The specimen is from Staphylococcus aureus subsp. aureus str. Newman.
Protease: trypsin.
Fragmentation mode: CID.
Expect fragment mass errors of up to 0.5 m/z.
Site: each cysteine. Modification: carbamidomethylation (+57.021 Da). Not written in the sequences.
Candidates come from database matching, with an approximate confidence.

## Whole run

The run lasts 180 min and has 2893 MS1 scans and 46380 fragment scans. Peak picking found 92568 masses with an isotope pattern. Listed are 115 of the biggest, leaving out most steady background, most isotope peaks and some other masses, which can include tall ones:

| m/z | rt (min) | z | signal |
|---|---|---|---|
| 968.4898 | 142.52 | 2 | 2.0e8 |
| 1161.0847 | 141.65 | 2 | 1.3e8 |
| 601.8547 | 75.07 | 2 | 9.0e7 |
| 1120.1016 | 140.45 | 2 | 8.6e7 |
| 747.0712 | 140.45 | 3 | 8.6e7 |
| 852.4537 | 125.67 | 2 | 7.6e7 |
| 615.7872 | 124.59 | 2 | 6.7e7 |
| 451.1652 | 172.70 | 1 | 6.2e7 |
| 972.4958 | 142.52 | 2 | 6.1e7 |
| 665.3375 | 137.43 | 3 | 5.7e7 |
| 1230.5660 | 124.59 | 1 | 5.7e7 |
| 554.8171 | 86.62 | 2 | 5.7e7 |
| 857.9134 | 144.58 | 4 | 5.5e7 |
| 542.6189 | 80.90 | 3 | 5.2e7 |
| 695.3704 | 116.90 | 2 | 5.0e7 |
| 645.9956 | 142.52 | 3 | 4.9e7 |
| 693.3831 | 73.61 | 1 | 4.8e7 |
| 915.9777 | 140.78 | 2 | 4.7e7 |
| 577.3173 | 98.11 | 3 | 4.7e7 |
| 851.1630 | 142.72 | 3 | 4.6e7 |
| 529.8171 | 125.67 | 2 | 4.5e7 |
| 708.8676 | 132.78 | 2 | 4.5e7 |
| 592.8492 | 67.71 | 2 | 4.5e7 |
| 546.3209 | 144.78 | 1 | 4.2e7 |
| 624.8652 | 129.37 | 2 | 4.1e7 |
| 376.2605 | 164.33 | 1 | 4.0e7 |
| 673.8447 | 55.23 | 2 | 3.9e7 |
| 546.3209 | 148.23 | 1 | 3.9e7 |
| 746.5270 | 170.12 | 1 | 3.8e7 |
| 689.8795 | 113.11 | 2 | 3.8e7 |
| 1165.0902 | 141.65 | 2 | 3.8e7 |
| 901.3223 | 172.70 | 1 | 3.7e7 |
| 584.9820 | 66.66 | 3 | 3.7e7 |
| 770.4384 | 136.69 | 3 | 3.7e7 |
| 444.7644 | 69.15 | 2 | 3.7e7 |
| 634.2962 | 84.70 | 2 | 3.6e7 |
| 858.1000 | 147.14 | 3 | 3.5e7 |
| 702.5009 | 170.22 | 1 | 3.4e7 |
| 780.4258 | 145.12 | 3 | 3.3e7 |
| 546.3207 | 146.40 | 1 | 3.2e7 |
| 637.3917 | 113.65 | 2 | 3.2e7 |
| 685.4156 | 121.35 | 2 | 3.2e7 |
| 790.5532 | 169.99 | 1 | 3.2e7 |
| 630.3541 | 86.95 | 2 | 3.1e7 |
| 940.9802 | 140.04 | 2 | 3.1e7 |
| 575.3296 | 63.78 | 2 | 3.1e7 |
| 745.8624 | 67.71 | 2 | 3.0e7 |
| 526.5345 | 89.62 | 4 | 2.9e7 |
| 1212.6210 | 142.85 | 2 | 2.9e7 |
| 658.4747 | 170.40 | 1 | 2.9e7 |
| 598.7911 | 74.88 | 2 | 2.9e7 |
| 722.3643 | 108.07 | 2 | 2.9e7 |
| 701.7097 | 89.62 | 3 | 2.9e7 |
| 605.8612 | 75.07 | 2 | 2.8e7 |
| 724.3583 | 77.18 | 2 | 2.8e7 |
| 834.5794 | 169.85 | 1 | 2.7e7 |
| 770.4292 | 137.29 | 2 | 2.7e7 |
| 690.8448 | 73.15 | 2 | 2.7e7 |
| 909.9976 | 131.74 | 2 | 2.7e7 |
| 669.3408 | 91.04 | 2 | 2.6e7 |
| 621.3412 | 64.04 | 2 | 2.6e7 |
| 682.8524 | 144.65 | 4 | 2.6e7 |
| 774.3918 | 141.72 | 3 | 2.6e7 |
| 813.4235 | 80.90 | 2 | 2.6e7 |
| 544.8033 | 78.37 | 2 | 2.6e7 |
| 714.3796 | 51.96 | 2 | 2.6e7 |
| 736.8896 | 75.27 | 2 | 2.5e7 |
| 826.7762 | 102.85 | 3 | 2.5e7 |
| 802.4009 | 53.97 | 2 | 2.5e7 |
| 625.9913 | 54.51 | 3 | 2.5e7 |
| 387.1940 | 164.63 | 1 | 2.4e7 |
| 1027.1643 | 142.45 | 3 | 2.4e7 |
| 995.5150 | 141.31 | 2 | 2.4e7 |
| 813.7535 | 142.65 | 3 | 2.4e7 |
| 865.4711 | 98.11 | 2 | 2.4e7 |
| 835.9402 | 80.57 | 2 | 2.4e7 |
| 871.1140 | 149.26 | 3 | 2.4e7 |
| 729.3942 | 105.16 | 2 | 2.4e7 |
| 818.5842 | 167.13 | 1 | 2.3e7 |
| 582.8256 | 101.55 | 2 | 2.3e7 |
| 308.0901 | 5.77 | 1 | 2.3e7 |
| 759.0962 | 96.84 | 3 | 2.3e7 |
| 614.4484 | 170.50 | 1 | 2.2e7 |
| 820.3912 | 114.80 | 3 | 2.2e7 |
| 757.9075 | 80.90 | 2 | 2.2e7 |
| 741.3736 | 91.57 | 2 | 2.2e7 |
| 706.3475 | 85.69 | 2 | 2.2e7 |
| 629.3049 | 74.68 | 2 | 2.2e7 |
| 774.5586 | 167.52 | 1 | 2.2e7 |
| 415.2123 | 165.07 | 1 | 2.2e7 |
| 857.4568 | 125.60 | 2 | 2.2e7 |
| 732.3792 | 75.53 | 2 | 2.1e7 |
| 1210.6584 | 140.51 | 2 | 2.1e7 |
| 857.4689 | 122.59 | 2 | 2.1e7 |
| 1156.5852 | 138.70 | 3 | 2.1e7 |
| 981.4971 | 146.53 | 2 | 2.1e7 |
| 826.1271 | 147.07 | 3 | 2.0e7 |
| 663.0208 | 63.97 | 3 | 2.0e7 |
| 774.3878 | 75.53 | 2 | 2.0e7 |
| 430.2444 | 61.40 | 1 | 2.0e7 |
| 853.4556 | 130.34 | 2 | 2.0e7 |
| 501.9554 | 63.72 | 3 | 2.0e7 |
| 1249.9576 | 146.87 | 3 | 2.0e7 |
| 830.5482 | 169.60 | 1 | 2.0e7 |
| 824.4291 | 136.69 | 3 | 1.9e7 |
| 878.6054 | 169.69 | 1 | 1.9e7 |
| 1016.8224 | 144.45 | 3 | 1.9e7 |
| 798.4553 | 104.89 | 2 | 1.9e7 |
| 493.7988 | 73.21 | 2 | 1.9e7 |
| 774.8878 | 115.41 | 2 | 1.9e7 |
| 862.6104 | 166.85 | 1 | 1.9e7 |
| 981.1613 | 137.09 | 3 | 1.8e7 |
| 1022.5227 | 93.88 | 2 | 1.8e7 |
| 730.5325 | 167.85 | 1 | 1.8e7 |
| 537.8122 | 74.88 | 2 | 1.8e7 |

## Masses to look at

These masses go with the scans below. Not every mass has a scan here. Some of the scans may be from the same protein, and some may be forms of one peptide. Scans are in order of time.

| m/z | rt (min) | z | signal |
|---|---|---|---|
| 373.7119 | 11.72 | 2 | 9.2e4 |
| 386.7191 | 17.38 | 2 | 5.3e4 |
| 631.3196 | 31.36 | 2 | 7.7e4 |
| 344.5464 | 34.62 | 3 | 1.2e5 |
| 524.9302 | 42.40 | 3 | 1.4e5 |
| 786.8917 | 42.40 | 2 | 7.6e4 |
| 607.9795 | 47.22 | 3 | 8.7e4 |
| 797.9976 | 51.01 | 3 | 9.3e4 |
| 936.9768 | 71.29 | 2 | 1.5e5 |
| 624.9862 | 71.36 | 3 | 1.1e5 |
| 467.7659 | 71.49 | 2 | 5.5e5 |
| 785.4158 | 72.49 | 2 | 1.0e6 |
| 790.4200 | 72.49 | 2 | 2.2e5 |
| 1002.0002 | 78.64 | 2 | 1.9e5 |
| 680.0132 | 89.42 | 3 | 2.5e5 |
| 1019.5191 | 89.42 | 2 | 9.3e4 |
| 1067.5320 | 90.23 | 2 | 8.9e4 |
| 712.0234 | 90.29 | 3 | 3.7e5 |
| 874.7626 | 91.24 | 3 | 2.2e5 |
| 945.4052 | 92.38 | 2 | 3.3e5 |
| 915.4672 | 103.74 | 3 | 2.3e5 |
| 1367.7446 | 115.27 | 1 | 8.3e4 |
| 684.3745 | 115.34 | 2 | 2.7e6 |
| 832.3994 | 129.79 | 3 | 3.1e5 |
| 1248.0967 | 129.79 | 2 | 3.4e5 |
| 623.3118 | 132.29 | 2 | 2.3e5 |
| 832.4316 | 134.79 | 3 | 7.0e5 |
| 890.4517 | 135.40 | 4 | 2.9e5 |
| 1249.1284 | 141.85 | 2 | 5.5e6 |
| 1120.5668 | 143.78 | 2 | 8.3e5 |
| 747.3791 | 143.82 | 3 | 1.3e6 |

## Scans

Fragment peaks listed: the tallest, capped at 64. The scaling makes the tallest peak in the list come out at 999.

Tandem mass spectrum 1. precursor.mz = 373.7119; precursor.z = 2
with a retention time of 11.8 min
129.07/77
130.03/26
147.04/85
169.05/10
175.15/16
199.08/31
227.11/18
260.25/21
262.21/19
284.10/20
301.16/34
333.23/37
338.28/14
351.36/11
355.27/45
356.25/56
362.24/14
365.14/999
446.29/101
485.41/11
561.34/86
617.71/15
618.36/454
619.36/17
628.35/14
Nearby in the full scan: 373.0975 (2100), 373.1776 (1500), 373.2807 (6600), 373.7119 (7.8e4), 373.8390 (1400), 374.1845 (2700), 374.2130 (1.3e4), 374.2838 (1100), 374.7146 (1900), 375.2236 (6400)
Assignment: KGDLASR [secure]
Assignments: 175.15 y_1, 262.21 y_2, 284.10 b_3-NH3, 301.16 b_3, 333.23 y_3, 365.14 prec-H2O++, 446.29 y_4, 561.34 y_5, 618.36 y_6, 619.36 y_6 M+1

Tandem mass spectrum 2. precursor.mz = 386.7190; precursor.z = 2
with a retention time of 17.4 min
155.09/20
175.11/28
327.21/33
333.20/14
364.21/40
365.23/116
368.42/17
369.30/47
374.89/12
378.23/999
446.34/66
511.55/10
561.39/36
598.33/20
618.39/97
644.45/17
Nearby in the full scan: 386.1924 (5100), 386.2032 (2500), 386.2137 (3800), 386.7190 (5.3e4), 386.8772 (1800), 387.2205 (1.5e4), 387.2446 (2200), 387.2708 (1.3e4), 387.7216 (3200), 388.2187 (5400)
Against scan 1, the neutral mass is about 26.01 Da heavier. The peaks in common include scan 1's y_1, y_3, y_4, y_5 and y_6. Moved by the same mass: that scan's b_3 to 327.21.
Assignment: (+26.02)-KGDLASR [probable]
Assignments: 175.11 y_1, 327.21 b_3, 333.20 y_3, 446.34 y_4, 561.39 y_5, 598.33 b_6, 618.39 y_6

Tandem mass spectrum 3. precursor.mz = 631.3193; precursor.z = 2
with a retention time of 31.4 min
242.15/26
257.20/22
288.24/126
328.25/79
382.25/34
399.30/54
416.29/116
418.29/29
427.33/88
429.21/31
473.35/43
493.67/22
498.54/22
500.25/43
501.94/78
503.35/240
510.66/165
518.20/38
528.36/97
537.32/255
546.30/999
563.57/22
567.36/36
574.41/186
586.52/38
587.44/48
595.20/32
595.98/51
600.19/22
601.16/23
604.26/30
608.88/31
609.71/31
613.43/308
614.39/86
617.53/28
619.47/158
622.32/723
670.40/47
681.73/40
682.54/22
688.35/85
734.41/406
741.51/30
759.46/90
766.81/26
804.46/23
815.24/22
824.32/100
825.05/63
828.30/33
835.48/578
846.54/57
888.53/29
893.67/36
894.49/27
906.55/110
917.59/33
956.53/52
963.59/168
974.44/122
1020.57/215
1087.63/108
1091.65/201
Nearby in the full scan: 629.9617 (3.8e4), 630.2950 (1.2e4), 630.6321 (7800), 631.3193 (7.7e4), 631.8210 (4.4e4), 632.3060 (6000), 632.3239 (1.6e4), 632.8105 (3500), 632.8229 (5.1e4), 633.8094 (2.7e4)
Assignment: AVAGGATCASQIR [secure]
Assignments: 242.15 b_3, 288.24 y_2, 328.25 a_5, 416.29 y_3, 418.29 y_7++, 427.33 b_6, 503.35 y_4, 528.36 b_7, 537.32 y_11-H2O++, 546.30 y_11++, 574.41 y_5, 595.98 y_12++, 622.32 prec-H2O++, 670.40 b_8-H2O, 688.35 b_8, 734.41 y_6, 759.46 b_9, 835.48 y_7, 846.54 b_10, 888.53 y_8-H2O, 906.55 y_8, 956.53 b_11-H2O, 963.59 y_9, 974.44 b_11, 1020.57 y_10, 1087.63 b_12, 1091.65 y_11

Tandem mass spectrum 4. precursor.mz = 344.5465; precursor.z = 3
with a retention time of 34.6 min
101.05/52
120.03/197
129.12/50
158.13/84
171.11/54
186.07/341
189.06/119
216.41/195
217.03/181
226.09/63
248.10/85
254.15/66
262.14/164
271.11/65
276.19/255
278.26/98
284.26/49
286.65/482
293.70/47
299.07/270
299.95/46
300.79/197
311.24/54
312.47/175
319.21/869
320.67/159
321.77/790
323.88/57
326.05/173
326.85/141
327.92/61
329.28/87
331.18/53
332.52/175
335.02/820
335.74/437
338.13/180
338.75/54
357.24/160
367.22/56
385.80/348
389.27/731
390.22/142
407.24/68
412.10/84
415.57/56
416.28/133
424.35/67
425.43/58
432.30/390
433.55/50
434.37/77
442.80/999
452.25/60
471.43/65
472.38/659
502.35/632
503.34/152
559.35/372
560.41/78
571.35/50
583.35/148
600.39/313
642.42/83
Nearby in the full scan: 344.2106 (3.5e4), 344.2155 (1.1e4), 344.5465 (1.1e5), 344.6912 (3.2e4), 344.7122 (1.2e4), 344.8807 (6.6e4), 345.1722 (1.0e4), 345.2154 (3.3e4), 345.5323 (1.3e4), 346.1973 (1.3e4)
Assignment: FNKPLIATK [secure]
Assignments: 120.03 immonium F, 129.12 y_1-H2O, 217.03 y_4++, 248.10 y_2, 262.14 b_2, 300.79 b_5++, 319.21 y_3, 321.77 y_6++, 357.24 b_6++, 385.80 y_7++, 432.30 y_4, 442.80 y_8++, 600.39 b_5, 642.42 y_6

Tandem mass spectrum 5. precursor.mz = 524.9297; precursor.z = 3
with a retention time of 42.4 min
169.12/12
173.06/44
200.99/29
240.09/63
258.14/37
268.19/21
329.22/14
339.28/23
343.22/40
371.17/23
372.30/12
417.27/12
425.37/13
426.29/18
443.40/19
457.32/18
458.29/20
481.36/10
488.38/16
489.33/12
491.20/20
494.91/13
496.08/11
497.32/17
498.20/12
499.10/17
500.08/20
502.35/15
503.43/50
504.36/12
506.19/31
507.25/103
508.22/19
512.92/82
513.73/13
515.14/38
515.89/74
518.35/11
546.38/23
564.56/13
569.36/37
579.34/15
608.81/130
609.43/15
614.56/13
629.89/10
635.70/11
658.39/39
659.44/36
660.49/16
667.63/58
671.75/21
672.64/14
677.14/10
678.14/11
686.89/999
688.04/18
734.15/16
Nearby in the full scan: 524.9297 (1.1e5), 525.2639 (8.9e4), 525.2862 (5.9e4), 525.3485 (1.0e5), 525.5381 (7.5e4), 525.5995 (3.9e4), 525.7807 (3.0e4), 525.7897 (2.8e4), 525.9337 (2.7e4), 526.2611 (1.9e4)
Assignment: SIGVGQYQHDVNQK [probable]
Assignments: 173.06 a_2, 200.99 b_2, 240.09 b_3-H2O, 339.28 b_4-H2O, 507.25 y_8-H2O++, 608.81 y_10++, 658.39 y_11++, 686.89 y_12++

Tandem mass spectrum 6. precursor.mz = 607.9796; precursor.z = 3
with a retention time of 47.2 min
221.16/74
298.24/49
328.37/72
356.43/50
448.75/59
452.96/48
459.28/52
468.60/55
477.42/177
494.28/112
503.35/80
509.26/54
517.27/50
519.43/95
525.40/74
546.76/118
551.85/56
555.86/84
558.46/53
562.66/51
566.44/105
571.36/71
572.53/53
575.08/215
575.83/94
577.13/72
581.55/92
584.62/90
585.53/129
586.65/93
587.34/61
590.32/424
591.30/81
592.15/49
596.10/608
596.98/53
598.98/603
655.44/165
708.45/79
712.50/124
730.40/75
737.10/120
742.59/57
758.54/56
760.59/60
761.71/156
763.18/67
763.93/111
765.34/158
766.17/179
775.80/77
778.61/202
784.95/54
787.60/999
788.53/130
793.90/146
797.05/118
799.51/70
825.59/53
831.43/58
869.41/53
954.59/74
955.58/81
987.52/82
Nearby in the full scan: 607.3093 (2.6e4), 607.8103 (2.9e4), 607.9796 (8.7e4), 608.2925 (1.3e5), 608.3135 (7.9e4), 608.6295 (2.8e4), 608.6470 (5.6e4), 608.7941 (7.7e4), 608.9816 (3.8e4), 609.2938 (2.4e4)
Assignment: no confident match

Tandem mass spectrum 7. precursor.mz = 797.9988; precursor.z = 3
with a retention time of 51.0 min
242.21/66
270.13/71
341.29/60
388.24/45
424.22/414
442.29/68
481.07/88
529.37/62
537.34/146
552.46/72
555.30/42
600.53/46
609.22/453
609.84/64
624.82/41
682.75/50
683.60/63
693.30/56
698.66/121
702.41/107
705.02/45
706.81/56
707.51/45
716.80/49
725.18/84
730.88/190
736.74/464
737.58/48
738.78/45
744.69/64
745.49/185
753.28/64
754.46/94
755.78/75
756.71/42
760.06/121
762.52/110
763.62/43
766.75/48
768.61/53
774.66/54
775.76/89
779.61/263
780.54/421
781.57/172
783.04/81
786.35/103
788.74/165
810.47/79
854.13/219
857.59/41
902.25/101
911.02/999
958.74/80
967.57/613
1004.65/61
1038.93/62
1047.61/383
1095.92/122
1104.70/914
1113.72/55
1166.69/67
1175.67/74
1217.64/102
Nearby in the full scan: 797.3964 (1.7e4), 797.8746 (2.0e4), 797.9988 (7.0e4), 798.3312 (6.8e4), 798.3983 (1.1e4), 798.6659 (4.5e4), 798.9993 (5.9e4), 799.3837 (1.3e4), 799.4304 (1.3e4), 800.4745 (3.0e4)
Assignment: AINCLNSTDGEPCNECHICK [secure]
Assignments: 481.07 y_7++, 555.30 b_5-NH3, 609.22 y_9++, 698.66 y_17+++, 702.41 y_11++, 716.80 b_13++, 736.74 y_18+++, 760.06 y_12++, 810.47 y_13++, 854.13 y_14++, 911.02 y_15++, 967.57 y_16++, 1047.61 y_17++, 1095.92 y_18-NH3++ or y_18-H2O++, 1104.70 y_18++, 1175.67 b_11, 1217.64 y_9

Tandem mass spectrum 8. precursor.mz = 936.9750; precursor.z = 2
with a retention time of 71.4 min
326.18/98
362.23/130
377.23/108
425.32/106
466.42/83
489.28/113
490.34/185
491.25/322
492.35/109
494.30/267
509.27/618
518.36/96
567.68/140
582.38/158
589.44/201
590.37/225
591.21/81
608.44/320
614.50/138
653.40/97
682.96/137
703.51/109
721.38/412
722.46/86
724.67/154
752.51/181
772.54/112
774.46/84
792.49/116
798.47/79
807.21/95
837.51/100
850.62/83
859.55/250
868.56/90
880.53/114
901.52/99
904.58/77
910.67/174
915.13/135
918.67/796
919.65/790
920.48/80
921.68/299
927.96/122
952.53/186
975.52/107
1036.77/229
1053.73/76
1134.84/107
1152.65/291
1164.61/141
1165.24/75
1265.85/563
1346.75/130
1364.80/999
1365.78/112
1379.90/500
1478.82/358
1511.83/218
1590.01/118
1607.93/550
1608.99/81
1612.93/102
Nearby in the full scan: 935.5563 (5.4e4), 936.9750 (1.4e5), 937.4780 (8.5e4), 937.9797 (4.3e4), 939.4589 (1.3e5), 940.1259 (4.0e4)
Assignment: HQEVNTQDTVLVFTNK [secure]
Assignments: 362.23 y_3, 377.23 b_3-H2O, 466.42 a_4, 494.30 b_4, 509.27 y_4, 590.37 b_5-H2O, 591.21 b_5-H2O M+1, 608.44 y_5 or b_5, 682.96 b_12++, 703.51 y_6-H2O, 721.38 y_6, 722.46 y_6 M+1, 807.21 b_14++, 837.51 b_7, 868.56 y_15++, 904.58 y_8-NH3, 921.68 y_8, 927.96 prec-H2O++, 952.53 b_8, 1036.77 y_9, 1053.73 b_9, 1152.65 b_10, 1164.61 y_10, 1265.85 y_11, 1346.75 b_12-H2O, 1364.80 b_12, 1365.78 b_12 M+1, 1379.90 y_12, 1478.82 y_13, 1511.83 b_13, 1607.93 y_14, 1608.99 y_14 M+1, 1612.93 b_14

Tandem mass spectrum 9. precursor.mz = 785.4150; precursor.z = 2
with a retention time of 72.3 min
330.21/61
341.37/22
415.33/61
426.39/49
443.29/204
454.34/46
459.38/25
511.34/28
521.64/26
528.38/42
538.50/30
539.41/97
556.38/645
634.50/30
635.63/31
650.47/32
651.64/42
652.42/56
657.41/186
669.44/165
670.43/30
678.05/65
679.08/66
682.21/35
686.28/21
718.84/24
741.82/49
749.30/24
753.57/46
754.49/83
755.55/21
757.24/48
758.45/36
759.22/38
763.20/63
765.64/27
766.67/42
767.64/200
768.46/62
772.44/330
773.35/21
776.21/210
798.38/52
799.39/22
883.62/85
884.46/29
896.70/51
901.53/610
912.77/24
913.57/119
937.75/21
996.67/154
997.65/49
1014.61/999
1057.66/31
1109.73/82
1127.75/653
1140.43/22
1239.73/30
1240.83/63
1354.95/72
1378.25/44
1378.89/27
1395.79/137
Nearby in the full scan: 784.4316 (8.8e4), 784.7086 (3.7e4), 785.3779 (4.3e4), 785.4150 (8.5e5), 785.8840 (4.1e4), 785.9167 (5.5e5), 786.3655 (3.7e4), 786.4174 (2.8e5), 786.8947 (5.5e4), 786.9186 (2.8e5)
Assignment: SQNIILEDTPQGVR [secure]
Assignments: 330.21 b_3, 415.33 a_4, 426.39 b_4-NH3, 443.29 b_4, 459.38 y_4, 528.38 a_5, 539.41 y_5-NH3 or b_5-NH3, 556.38 y_5 or b_5, 652.42 b_6-NH3, 657.41 y_6, 669.44 b_6, 670.43 b_6 M+1, 678.05 y_12++, 754.49 y_7-H2O, 755.55 y_7-H2O M+1, 772.44 y_7, 773.35 y_7 M+1, 776.21 prec-H2O++, 798.38 b_7, 799.39 b_7 M+1, 901.53 y_8, 913.57 b_8, 996.67 b_9-H2O or y_9-H2O, 1014.61 y_9, 1109.73 y_10-H2O, 1127.75 y_10, 1239.73 b_11, 1240.83 y_11, 1354.95 y_12, 1395.79 b_13

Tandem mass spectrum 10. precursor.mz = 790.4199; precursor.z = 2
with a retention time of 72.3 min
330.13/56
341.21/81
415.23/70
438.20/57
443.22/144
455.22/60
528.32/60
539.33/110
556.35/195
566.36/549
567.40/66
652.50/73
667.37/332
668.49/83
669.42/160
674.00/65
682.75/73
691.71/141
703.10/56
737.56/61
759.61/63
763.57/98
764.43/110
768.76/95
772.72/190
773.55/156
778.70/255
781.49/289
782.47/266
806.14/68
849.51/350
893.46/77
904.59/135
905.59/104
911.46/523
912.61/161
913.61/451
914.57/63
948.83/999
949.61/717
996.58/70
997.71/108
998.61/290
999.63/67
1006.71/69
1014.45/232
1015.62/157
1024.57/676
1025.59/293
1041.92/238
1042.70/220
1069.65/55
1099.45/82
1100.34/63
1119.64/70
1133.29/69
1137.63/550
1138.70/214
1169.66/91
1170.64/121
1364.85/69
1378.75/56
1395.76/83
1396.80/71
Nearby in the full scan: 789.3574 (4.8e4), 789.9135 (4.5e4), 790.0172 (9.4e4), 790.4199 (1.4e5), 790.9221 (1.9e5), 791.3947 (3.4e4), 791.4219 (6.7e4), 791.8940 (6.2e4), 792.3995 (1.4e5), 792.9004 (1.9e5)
Against scan 9, the neutral mass is about 10.01 Da heavier. Recurring here: scan 9's b_3, b_4, b_6, b_8 and b_13. Moved by the same mass: scan 9's y_6 to 667.37, y_7 to 782.47, y_8 to 911.46, y_9 to 1024.57, y_10 to 1137.63.
Assignment: SQNIILEDTPQGVR(+10.01) [secure]
Assignments: 330.13 b_3, 341.21 y_3, 415.23 a_4, 443.22 b_4, 528.32 a_5, 539.33 b_5-NH3, 556.35 b_5, 566.36 y_5, 567.40 y_5 M+1, 652.50 b_6-NH3, 667.37 y_6, 668.49 y_6 M+1, 669.42 b_6, 674.00 y_12-H2O++, 764.43 y_7-H2O, 782.47 y_7, 893.46 y_8-H2O, 911.46 y_8, 912.61 y_8 M+1, 913.61 b_8, 914.57 b_8 M+1, 996.58 b_9-H2O, 1014.45 b_9, 1015.62 b_9 M+1, 1024.57 y_9, 1025.59 y_9 M+1, 1119.64 y_10-H2O, 1137.63 y_10, 1138.70 y_10 M+1, 1364.85 y_12, 1378.75 b_13-NH3, 1395.76 b_13, 1396.80 b_13 M+1

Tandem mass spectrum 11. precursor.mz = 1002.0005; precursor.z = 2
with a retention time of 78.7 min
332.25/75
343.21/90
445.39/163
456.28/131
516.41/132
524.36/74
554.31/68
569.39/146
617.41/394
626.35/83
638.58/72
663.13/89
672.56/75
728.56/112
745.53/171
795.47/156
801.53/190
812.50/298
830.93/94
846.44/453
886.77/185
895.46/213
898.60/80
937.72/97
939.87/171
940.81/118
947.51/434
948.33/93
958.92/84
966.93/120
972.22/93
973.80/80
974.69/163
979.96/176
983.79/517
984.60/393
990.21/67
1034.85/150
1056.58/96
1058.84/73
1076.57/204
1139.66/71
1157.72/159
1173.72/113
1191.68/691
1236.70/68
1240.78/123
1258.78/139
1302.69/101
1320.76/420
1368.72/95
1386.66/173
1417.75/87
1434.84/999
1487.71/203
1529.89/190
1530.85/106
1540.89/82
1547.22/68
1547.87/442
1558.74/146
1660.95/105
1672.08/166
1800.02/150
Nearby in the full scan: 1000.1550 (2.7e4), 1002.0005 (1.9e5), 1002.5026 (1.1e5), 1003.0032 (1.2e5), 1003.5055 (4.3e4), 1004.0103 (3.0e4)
Assignment: no reliable match

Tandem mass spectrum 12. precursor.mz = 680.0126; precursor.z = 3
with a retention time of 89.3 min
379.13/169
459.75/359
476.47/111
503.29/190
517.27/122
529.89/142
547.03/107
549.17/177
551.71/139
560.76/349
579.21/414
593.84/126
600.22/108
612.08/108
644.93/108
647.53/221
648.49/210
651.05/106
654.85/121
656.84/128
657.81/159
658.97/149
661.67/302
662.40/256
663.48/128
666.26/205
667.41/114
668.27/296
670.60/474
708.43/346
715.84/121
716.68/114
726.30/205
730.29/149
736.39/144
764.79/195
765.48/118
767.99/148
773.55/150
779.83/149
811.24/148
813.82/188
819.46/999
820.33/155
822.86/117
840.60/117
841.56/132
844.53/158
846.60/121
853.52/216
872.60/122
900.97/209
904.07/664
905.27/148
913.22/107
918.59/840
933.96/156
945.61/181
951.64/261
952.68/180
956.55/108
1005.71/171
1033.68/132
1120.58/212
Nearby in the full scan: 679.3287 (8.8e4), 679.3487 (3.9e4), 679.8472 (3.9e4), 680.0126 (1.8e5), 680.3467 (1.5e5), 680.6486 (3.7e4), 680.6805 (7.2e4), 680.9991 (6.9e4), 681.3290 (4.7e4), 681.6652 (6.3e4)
Assignment: KQYEVGEQASPIEFVTGR [secure]
Assignments: 459.75 y_8++, 503.29 y_9++, 517.27 b_9++, 549.17 b_4, 560.76 b_10++, 579.21 y_5, 708.43 y_6, 853.52 b_15++, 904.07 b_16++, 918.59 y_8, 1005.71 y_9, 1033.68 b_9, 1120.58 b_10

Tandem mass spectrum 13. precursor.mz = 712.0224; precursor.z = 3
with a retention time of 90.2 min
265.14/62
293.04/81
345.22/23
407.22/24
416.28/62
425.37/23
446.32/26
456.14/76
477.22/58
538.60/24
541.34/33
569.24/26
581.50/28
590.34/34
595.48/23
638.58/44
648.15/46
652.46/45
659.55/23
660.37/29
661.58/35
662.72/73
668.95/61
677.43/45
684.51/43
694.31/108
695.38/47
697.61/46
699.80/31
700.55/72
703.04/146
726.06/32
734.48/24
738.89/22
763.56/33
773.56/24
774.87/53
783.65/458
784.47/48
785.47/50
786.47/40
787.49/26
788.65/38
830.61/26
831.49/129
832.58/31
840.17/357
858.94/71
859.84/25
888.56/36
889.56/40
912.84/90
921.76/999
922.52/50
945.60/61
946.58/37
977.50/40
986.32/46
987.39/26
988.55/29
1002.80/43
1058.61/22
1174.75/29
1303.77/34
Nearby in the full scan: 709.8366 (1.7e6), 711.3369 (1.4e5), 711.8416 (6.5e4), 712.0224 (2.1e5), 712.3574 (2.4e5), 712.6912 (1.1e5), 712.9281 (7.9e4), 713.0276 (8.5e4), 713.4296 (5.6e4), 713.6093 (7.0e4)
Assignment: YEYIN(+0.98)GVHVINPGSISQSR [probable]
Assignments: 265.14 a_2, 293.04 b_2, 456.14 b_3, 477.22 y_4, 569.24 b_4, 590.34 y_5, 595.48 b_10++, 652.46 b_11++, 677.43 y_6, 726.06 y_14++, 734.48 y_7, 783.65 y_15++, 831.49 y_8, 832.58 y_8 M+1, 840.17 y_16++, 912.84 y_17-H2O++ or y_17-NH3++, 921.76 y_17++, 977.50 b_8, 1058.61 y_10, 1303.77 b_11

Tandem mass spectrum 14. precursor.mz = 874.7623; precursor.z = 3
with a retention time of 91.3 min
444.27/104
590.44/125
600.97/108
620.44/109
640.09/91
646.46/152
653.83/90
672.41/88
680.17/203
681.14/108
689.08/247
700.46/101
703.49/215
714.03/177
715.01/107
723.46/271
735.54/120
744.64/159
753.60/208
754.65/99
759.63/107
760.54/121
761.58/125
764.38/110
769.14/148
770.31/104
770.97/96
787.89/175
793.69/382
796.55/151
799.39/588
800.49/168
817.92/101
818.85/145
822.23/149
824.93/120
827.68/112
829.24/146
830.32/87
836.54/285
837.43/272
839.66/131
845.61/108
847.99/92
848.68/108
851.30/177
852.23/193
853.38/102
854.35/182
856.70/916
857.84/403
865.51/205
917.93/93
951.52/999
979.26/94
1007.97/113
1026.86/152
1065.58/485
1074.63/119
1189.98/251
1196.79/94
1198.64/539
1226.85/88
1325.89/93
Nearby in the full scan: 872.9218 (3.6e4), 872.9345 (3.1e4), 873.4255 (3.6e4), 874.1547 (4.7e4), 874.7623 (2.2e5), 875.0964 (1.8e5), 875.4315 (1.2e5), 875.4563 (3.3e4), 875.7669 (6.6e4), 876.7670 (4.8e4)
Assignment: IIPSDKVSSVSIAEMNPTYDADNR [secure]
Assignments: 590.44 y_5, 714.03 b_14++, 735.54 b_7-H2O or y_6-H2O, 753.60 b_7 or y_6, 836.54 b_16++ or y_7-H2O, 848.68 y_15++, 854.35 y_7, 951.52 y_8, 1026.86 b_10, 1065.58 y_9, 1074.63 b_20++, 1196.79 y_10, 1198.64 y_22++, 1226.85 b_12

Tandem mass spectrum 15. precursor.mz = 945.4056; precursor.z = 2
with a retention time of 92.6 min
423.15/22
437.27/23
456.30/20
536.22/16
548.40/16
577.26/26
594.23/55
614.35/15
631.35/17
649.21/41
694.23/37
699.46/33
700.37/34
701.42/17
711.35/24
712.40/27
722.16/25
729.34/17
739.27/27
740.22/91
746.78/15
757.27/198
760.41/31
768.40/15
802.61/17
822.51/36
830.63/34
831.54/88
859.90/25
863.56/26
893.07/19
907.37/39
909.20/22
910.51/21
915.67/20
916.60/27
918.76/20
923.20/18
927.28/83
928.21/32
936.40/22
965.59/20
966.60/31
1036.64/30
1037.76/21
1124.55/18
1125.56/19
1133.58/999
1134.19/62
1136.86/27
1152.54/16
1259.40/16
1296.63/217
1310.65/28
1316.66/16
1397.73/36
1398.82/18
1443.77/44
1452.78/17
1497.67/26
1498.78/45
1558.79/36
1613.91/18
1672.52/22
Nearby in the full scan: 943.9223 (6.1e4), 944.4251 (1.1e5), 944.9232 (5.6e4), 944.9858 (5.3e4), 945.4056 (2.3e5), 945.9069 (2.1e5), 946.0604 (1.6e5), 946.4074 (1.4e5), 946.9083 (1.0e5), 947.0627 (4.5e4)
Assignment: GNCDFYPEFENEAVAK [secure]
Assignments: 577.26 b_5-NH3, 594.23 b_5, 631.35 y_6, 739.27 b_6-H2O, 740.22 b_6-NH3, 757.27 b_6, 760.41 y_7, 859.90 y_14++, 936.40 prec-H2O++, 1036.64 y_9, 1037.76 y_9 M+1, 1133.58 y_10, 1296.63 y_11, 1443.77 y_12, 1558.79 y_13

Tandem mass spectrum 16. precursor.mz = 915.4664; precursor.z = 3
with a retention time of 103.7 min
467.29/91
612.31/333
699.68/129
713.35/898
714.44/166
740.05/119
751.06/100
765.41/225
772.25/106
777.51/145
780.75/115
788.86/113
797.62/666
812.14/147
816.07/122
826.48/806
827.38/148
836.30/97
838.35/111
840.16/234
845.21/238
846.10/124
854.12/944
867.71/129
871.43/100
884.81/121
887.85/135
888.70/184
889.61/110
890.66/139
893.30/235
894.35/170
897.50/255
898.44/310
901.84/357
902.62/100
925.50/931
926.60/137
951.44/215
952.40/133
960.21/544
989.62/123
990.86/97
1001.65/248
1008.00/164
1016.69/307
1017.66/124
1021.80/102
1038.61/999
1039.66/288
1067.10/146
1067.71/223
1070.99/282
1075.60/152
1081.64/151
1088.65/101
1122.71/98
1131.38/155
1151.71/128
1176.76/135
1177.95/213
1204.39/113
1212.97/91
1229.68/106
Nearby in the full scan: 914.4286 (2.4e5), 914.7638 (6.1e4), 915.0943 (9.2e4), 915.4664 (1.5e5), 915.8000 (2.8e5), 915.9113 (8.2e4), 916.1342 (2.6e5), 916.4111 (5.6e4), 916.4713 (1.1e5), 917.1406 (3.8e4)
Assignment: AELYQPAHLVQNNDIIVITCNYR [secure]
Assignments: 612.31 y_4, 713.35 y_5, 714.44 y_5 M+1, 740.05 b_13++, 797.62 b_14++, 812.14 y_13++, 826.48 y_6, 827.38 y_6 M+1, 854.12 b_15++, 925.50 y_7, 926.60 y_7 M+1, 960.21 b_17++, 1016.69 b_18++, 1038.61 y_8, 1039.66 y_8 M+1, 1067.10 b_19++, 1122.71 b_10, 1151.71 y_9, 1204.39 b_21++

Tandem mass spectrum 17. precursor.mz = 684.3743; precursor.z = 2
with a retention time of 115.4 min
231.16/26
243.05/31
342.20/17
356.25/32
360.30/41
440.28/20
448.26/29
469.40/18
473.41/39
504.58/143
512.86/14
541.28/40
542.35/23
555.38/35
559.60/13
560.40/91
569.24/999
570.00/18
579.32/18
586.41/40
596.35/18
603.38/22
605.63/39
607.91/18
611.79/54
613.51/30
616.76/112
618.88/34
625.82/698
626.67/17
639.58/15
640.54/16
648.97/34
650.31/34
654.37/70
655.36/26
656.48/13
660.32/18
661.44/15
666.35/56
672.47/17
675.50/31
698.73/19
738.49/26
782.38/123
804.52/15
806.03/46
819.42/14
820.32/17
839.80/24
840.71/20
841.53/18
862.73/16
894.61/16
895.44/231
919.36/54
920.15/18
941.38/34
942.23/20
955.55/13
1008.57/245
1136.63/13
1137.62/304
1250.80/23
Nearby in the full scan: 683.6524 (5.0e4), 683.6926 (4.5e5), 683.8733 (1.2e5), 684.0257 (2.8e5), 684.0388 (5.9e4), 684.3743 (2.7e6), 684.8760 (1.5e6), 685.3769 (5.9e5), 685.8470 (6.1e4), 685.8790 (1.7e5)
Assignment: R(+10.01)GDGAESVIIELV [secure]
Assignments: 231.16 y_2, 360.30 y_3, 448.26 b_9++, 473.41 y_4, 560.40 b_11-H2O++, 569.24 b_11++, 586.41 y_5, 616.76 b_12-H2O++, 625.82 b_12++, 666.35 b_7-NH3, 675.50 prec-H2O++, 782.38 b_8, 895.44 b_9, 1008.57 b_10, 1137.62 b_11, 1250.80 b_12

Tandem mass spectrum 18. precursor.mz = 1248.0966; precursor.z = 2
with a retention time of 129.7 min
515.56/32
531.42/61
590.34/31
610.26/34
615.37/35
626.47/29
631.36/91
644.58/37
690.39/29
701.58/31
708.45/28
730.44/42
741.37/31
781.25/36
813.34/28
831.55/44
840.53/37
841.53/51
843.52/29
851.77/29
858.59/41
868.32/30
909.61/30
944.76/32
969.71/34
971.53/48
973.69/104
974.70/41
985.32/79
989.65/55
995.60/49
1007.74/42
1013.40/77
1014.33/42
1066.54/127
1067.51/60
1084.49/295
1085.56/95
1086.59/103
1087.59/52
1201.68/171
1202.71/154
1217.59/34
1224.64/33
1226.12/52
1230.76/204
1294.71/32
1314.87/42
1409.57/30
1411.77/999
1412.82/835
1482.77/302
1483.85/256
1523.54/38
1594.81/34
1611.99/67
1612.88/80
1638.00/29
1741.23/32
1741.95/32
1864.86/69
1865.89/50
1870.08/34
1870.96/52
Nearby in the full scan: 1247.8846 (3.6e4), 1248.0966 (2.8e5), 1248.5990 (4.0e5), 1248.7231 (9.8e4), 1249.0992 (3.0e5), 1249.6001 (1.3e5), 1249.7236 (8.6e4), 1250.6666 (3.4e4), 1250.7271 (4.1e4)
Assignment: YVDTFEEEAPIDLDQVQQDLK [secure]
Assignments: 631.36 y_5, 730.44 y_6, 840.53 y_7-H2O, 841.53 y_7-NH3, 858.59 y_7, 973.69 y_8, 974.70 y_8 M+1, 1013.40 b_8, 1014.33 b_8 M+1, 1066.54 b_9-H2O, 1067.51 b_9-H2O M+1, 1084.49 b_9, 1085.56 b_9 M+1, 1086.59 y_9, 1087.59 y_9 M+1, 1201.68 y_10, 1202.71 y_10 M+1, 1294.71 b_11, 1409.57 b_12, 1411.77 y_12, 1412.82 y_12 M+1, 1482.77 y_13, 1483.85 y_13 M+1, 1594.81 y_14-NH3, 1611.99 y_14, 1612.88 y_14 M+1, 1864.86 b_16, 1865.89 b_16 M+1

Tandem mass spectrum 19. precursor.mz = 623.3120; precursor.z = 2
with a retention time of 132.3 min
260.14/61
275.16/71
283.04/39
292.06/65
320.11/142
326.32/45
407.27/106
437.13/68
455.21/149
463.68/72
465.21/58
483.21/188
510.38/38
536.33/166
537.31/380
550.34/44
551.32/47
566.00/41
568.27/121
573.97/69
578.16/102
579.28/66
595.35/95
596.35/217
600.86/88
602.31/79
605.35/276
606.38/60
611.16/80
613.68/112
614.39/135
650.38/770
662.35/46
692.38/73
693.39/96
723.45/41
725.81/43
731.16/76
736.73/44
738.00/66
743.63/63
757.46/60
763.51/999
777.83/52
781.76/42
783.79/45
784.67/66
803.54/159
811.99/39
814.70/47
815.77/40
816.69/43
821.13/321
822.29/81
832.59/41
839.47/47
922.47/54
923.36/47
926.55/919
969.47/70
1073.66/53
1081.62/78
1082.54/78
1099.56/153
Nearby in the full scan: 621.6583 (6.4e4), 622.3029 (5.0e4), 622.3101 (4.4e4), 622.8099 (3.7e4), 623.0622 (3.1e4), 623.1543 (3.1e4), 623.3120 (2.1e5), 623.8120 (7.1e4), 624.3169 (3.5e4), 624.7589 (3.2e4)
Assignment: N(+0.98)GFYLNEFLK [secure]
Assignments: 260.14 y_2, 292.06 a_3, 320.11 b_3, 407.27 y_3, 455.21 a_4, 465.21 b_4-H2O, 483.21 b_4, 536.33 y_4, 537.31 y_8++, 568.27 a_5, 596.35 b_5, 614.39 prec-H2O++, 650.38 y_5, 692.38 b_6-H2O, 693.39 b_6-NH3, 763.51 y_6, 839.47 b_7, 926.55 y_7, 969.47 b_8-NH3, 1073.66 y_8, 1081.62 b_9-H2O, 1082.54 b_9-NH3, 1099.56 b_9

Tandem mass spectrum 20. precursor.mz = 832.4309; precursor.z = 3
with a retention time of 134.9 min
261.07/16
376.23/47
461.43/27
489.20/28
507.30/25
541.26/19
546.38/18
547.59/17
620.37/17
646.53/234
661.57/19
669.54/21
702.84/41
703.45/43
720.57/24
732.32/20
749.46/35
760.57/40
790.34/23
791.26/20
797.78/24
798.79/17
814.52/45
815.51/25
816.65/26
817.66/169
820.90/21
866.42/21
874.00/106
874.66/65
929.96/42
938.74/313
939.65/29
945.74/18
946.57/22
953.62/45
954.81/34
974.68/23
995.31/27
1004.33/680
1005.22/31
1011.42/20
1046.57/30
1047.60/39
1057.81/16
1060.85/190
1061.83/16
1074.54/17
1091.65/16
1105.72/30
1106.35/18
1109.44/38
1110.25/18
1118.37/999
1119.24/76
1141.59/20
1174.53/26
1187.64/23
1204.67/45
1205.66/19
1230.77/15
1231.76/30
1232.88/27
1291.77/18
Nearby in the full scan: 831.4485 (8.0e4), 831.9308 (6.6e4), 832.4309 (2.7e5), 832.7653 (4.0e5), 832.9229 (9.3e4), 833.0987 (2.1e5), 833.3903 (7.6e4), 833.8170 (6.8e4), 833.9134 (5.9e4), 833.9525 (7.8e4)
Assignment: FIDIMELNDIPLKYEDVQTAK [secure]
Assignments: 376.23 b_3, 489.20 b_4, 646.53 y_11++, 749.46 b_6, 760.57 y_13++, 790.34 y_7, 817.66 y_14++, 874.00 y_15++, 938.74 y_16++, 953.62 y_8, 954.81 y_8 M+1, 1004.33 y_17++, 1060.85 y_18++, 1118.37 y_19++, 1204.67 b_10, 1205.66 b_10 M+1, 1291.77 y_11

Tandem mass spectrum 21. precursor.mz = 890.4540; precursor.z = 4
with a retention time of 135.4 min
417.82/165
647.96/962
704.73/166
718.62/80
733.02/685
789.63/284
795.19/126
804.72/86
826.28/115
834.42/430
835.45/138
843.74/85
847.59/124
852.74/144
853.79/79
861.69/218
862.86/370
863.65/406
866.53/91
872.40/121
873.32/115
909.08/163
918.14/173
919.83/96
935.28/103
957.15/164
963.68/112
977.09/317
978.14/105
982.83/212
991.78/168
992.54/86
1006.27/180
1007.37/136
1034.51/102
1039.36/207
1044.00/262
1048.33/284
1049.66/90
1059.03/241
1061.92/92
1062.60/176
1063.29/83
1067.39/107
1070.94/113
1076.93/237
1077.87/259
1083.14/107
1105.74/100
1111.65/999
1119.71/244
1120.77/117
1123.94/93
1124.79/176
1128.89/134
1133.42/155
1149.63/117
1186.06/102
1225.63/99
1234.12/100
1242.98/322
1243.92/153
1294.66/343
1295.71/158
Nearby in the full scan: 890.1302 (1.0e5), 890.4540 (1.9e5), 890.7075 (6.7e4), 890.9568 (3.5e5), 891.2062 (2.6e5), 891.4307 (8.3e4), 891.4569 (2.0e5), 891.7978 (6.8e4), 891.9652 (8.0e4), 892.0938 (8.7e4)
Assignment: INTTGGQIHGITQDGLDIFLGIPYAEPPVHDNR [secure]
Assignments: 417.82 y_7++, 647.96 y_11++, 733.02 y_13++, 789.63 y_14++ or y_21+++, 834.42 y_7, 835.45 y_7 M+1, 861.69 b_17++, 862.86 y_15++, 918.14 b_18++, 977.09 y_17++, 991.78 b_19++, 1034.51 y_9, 1048.33 b_20++, 1061.92 y_19++, 1076.93 b_21++, 1111.65 y_31+++, 1119.71 y_20++, 1133.42 b_22++, 1234.12 y_22++, 1294.66 y_11, 1295.71 y_11 M+1

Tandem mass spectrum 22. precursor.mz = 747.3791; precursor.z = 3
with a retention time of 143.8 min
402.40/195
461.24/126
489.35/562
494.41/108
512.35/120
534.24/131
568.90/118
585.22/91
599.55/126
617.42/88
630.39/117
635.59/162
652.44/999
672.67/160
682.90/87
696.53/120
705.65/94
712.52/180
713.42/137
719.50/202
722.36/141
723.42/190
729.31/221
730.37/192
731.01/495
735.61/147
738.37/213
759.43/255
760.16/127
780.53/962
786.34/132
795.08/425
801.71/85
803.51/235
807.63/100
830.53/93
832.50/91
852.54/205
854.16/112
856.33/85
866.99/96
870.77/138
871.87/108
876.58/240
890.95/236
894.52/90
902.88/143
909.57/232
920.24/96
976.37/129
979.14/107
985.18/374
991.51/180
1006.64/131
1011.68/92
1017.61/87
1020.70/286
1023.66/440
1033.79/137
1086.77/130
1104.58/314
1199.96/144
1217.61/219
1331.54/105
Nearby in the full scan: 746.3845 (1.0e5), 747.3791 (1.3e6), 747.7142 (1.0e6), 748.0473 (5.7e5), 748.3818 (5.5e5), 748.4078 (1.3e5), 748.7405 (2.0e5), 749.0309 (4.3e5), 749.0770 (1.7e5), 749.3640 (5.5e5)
Assignment: SLAFDTIQDILNEGAYSNLR [secure]
Assignments: 402.40 y_3, 489.35 y_4, 534.24 b_5, 568.90 y_10++, 617.42 b_6-H2O, 652.44 y_5, 682.90 y_12++, 723.42 y_6, 731.01 b_13++, 759.43 b_14++, 780.53 y_7, 795.08 b_15++, 803.51 y_14++, 854.16 y_15++, 876.58 b_8 or b_16++, 909.57 y_8, 920.24 b_17++, 985.18 y_17++, 991.51 b_9, 1020.70 y_18++, 1023.66 y_9, 1033.79 b_19++, 1104.58 b_10, 1217.61 b_11

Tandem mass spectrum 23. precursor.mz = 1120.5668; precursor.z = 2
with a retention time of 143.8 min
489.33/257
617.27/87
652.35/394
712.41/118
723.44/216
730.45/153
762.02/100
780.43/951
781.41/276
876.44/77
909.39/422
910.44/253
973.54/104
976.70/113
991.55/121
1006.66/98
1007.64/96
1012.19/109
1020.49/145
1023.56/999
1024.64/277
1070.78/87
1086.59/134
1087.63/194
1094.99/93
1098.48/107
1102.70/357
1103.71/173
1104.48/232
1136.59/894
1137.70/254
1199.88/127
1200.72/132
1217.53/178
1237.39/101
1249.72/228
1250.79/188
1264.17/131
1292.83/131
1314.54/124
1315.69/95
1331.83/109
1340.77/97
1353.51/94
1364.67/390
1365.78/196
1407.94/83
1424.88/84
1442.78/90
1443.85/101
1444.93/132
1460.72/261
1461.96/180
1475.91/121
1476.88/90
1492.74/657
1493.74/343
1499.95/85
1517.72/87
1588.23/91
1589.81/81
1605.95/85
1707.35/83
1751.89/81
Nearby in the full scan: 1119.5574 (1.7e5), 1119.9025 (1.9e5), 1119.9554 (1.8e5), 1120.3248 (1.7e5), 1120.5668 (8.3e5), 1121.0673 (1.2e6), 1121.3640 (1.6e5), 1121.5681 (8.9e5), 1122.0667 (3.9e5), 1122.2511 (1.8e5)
The same neutral mass as scan 22, in a different charge state and at about the same time. Shared peaks include scan 22's b_11, y_4, y_5, y_6, y_7, y_8, y_9 and y_18++.
Assignment: SLAFDTIQDILNEGAYSNLR [secure]
Assignments: 489.33 y_4, 617.27 b_6-H2O, 652.35 y_5, 723.44 y_6, 730.45 b_7-H2O, 780.43 y_7, 781.41 y_7 M+1, 876.44 b_8, 909.39 y_8, 910.44 y_8 M+1, 973.54 b_9-H2O, 991.55 b_9, 1020.49 y_18++, 1023.56 y_9, 1024.64 y_9 M+1, 1086.59 b_10-H2O, 1087.63 b_10-NH3, 1104.48 b_10, 1136.59 y_10, 1137.70 y_10 M+1, 1200.72 b_11-NH3, 1217.53 b_11, 1249.72 y_11, 1250.79 y_11 M+1, 1331.83 b_12, 1364.67 y_12, 1365.78 y_12 M+1, 1442.78 b_13-H2O, 1460.72 b_13, 1492.74 y_13, 1493.74 y_13 M+1, 1517.72 b_14, 1605.95 y_14, 1751.89 b_16

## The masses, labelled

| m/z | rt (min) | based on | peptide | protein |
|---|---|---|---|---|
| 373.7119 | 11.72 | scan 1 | KGDLASR | rplQ |
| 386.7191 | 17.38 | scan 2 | (+26.02)-KGDLASR | rplQ |
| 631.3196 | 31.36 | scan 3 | AVAGGATCASQIR | cdr |
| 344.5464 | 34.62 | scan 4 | FNKPLIATK | parC |
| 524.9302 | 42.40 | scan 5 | SIGVGQYQHDVNQK | S1 RNA binding domain protein (A0A0H3KHW5) |
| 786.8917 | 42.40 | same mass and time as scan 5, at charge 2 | SIGVGQYQHDVNQK | S1 RNA binding domain protein (A0A0H3KHW5) |
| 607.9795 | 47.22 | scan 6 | unlabelled | - |
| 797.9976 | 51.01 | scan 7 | AINCLNSTDGEPCNECHICK | dnaX |
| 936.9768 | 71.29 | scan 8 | HQEVNTQDTVLVFTNK | parC |
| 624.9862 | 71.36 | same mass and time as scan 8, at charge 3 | HQEVNTQDTVLVFTNK | parC |
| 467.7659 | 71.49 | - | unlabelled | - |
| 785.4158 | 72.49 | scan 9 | SQNIILEDTPQGVR | cysS |
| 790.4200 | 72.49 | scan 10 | SQNIILEDTPQGVR(+10.01) | cysS |
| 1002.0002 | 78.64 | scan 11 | unlabelled | - |
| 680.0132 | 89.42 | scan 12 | KQYEVGEQASPIEFVTGR | GTP diphosphokinase (A0A0H3KBW0) |
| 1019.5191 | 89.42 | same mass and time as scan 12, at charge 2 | KQYEVGEQASPIEFVTGR | GTP diphosphokinase (A0A0H3KBW0) |
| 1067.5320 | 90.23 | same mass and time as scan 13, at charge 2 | YEYIN(+0.98)GVHVINPGSISQSR | Phosphoesterase (A0A0H3K885) |
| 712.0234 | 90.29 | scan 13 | YEYIN(+0.98)GVHVINPGSISQSR | Phosphoesterase (A0A0H3K885) |
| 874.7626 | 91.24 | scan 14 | IIPSDKVSSVSIAEMNPTYDADNR | hutG |
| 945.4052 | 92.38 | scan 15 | GNCDFYPEFENEAVAK | Phosphoesterase (A0A0H3K885) |
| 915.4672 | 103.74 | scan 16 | AELYQPAHLVQNNDIIVITCNYR | Carboxylic ester hydrolase (A0A0H3KAD5) |
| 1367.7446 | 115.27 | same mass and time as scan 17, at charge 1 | R(+10.01)GDGAESVIIELV | rplQ |
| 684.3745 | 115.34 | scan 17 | R(+10.01)GDGAESVIIELV | rplQ |
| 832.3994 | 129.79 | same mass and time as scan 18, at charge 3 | YVDTFEEEAPIDLDQVQQDLK | hsdM |
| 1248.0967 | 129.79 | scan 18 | YVDTFEEEAPIDLDQVQQDLK | hsdM |
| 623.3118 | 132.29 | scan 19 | N(+0.98)GFYLNEFLK | Uncharacterized protein (A0A0H3KFD6) |
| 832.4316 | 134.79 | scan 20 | FIDIMELNDIPLKYEDVQTAK | Carboxylic ester hydrolase (A0A0H3KAD5) |
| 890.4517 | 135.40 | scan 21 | INTTGGQIHGITQDGLDIFLGIPYAEPPVHDNR | Carboxylic ester hydrolase (A0A0H3KAD5) |
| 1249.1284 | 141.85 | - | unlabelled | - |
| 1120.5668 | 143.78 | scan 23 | SLAFDTIQDILNEGAYSNLR | fmt |
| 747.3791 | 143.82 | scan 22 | SLAFDTIQDILNEGAYSNLR | fmt |

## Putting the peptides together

- Scans 1, 2 and 17: 2 peptides of Large ribosomal subunit protein bL17 (rplQ, A6QJ65). These scans cover residues 53-59 and 110-122 of its 122 residues.
- Scans 4 and 8: 2 peptides of DNA topoisomerase 4 subunit A (parC, Q93KF4). These scans cover residues 540-555 and 627-635 of its 800 residues.
- Scans 13 and 15: 2 peptides of Phosphoesterase (NWMN_1065, A0A0H3K885). These scans cover residues 53-68 and 113-131 of its 167 residues.
- Scans 16, 20 and 21: 3 peptides of Carboxylic ester hydrolase (NWMN_2350, A0A0H3KAD5). These scans cover residues 3-35, 115-137 and 318-338 of its 450 residues.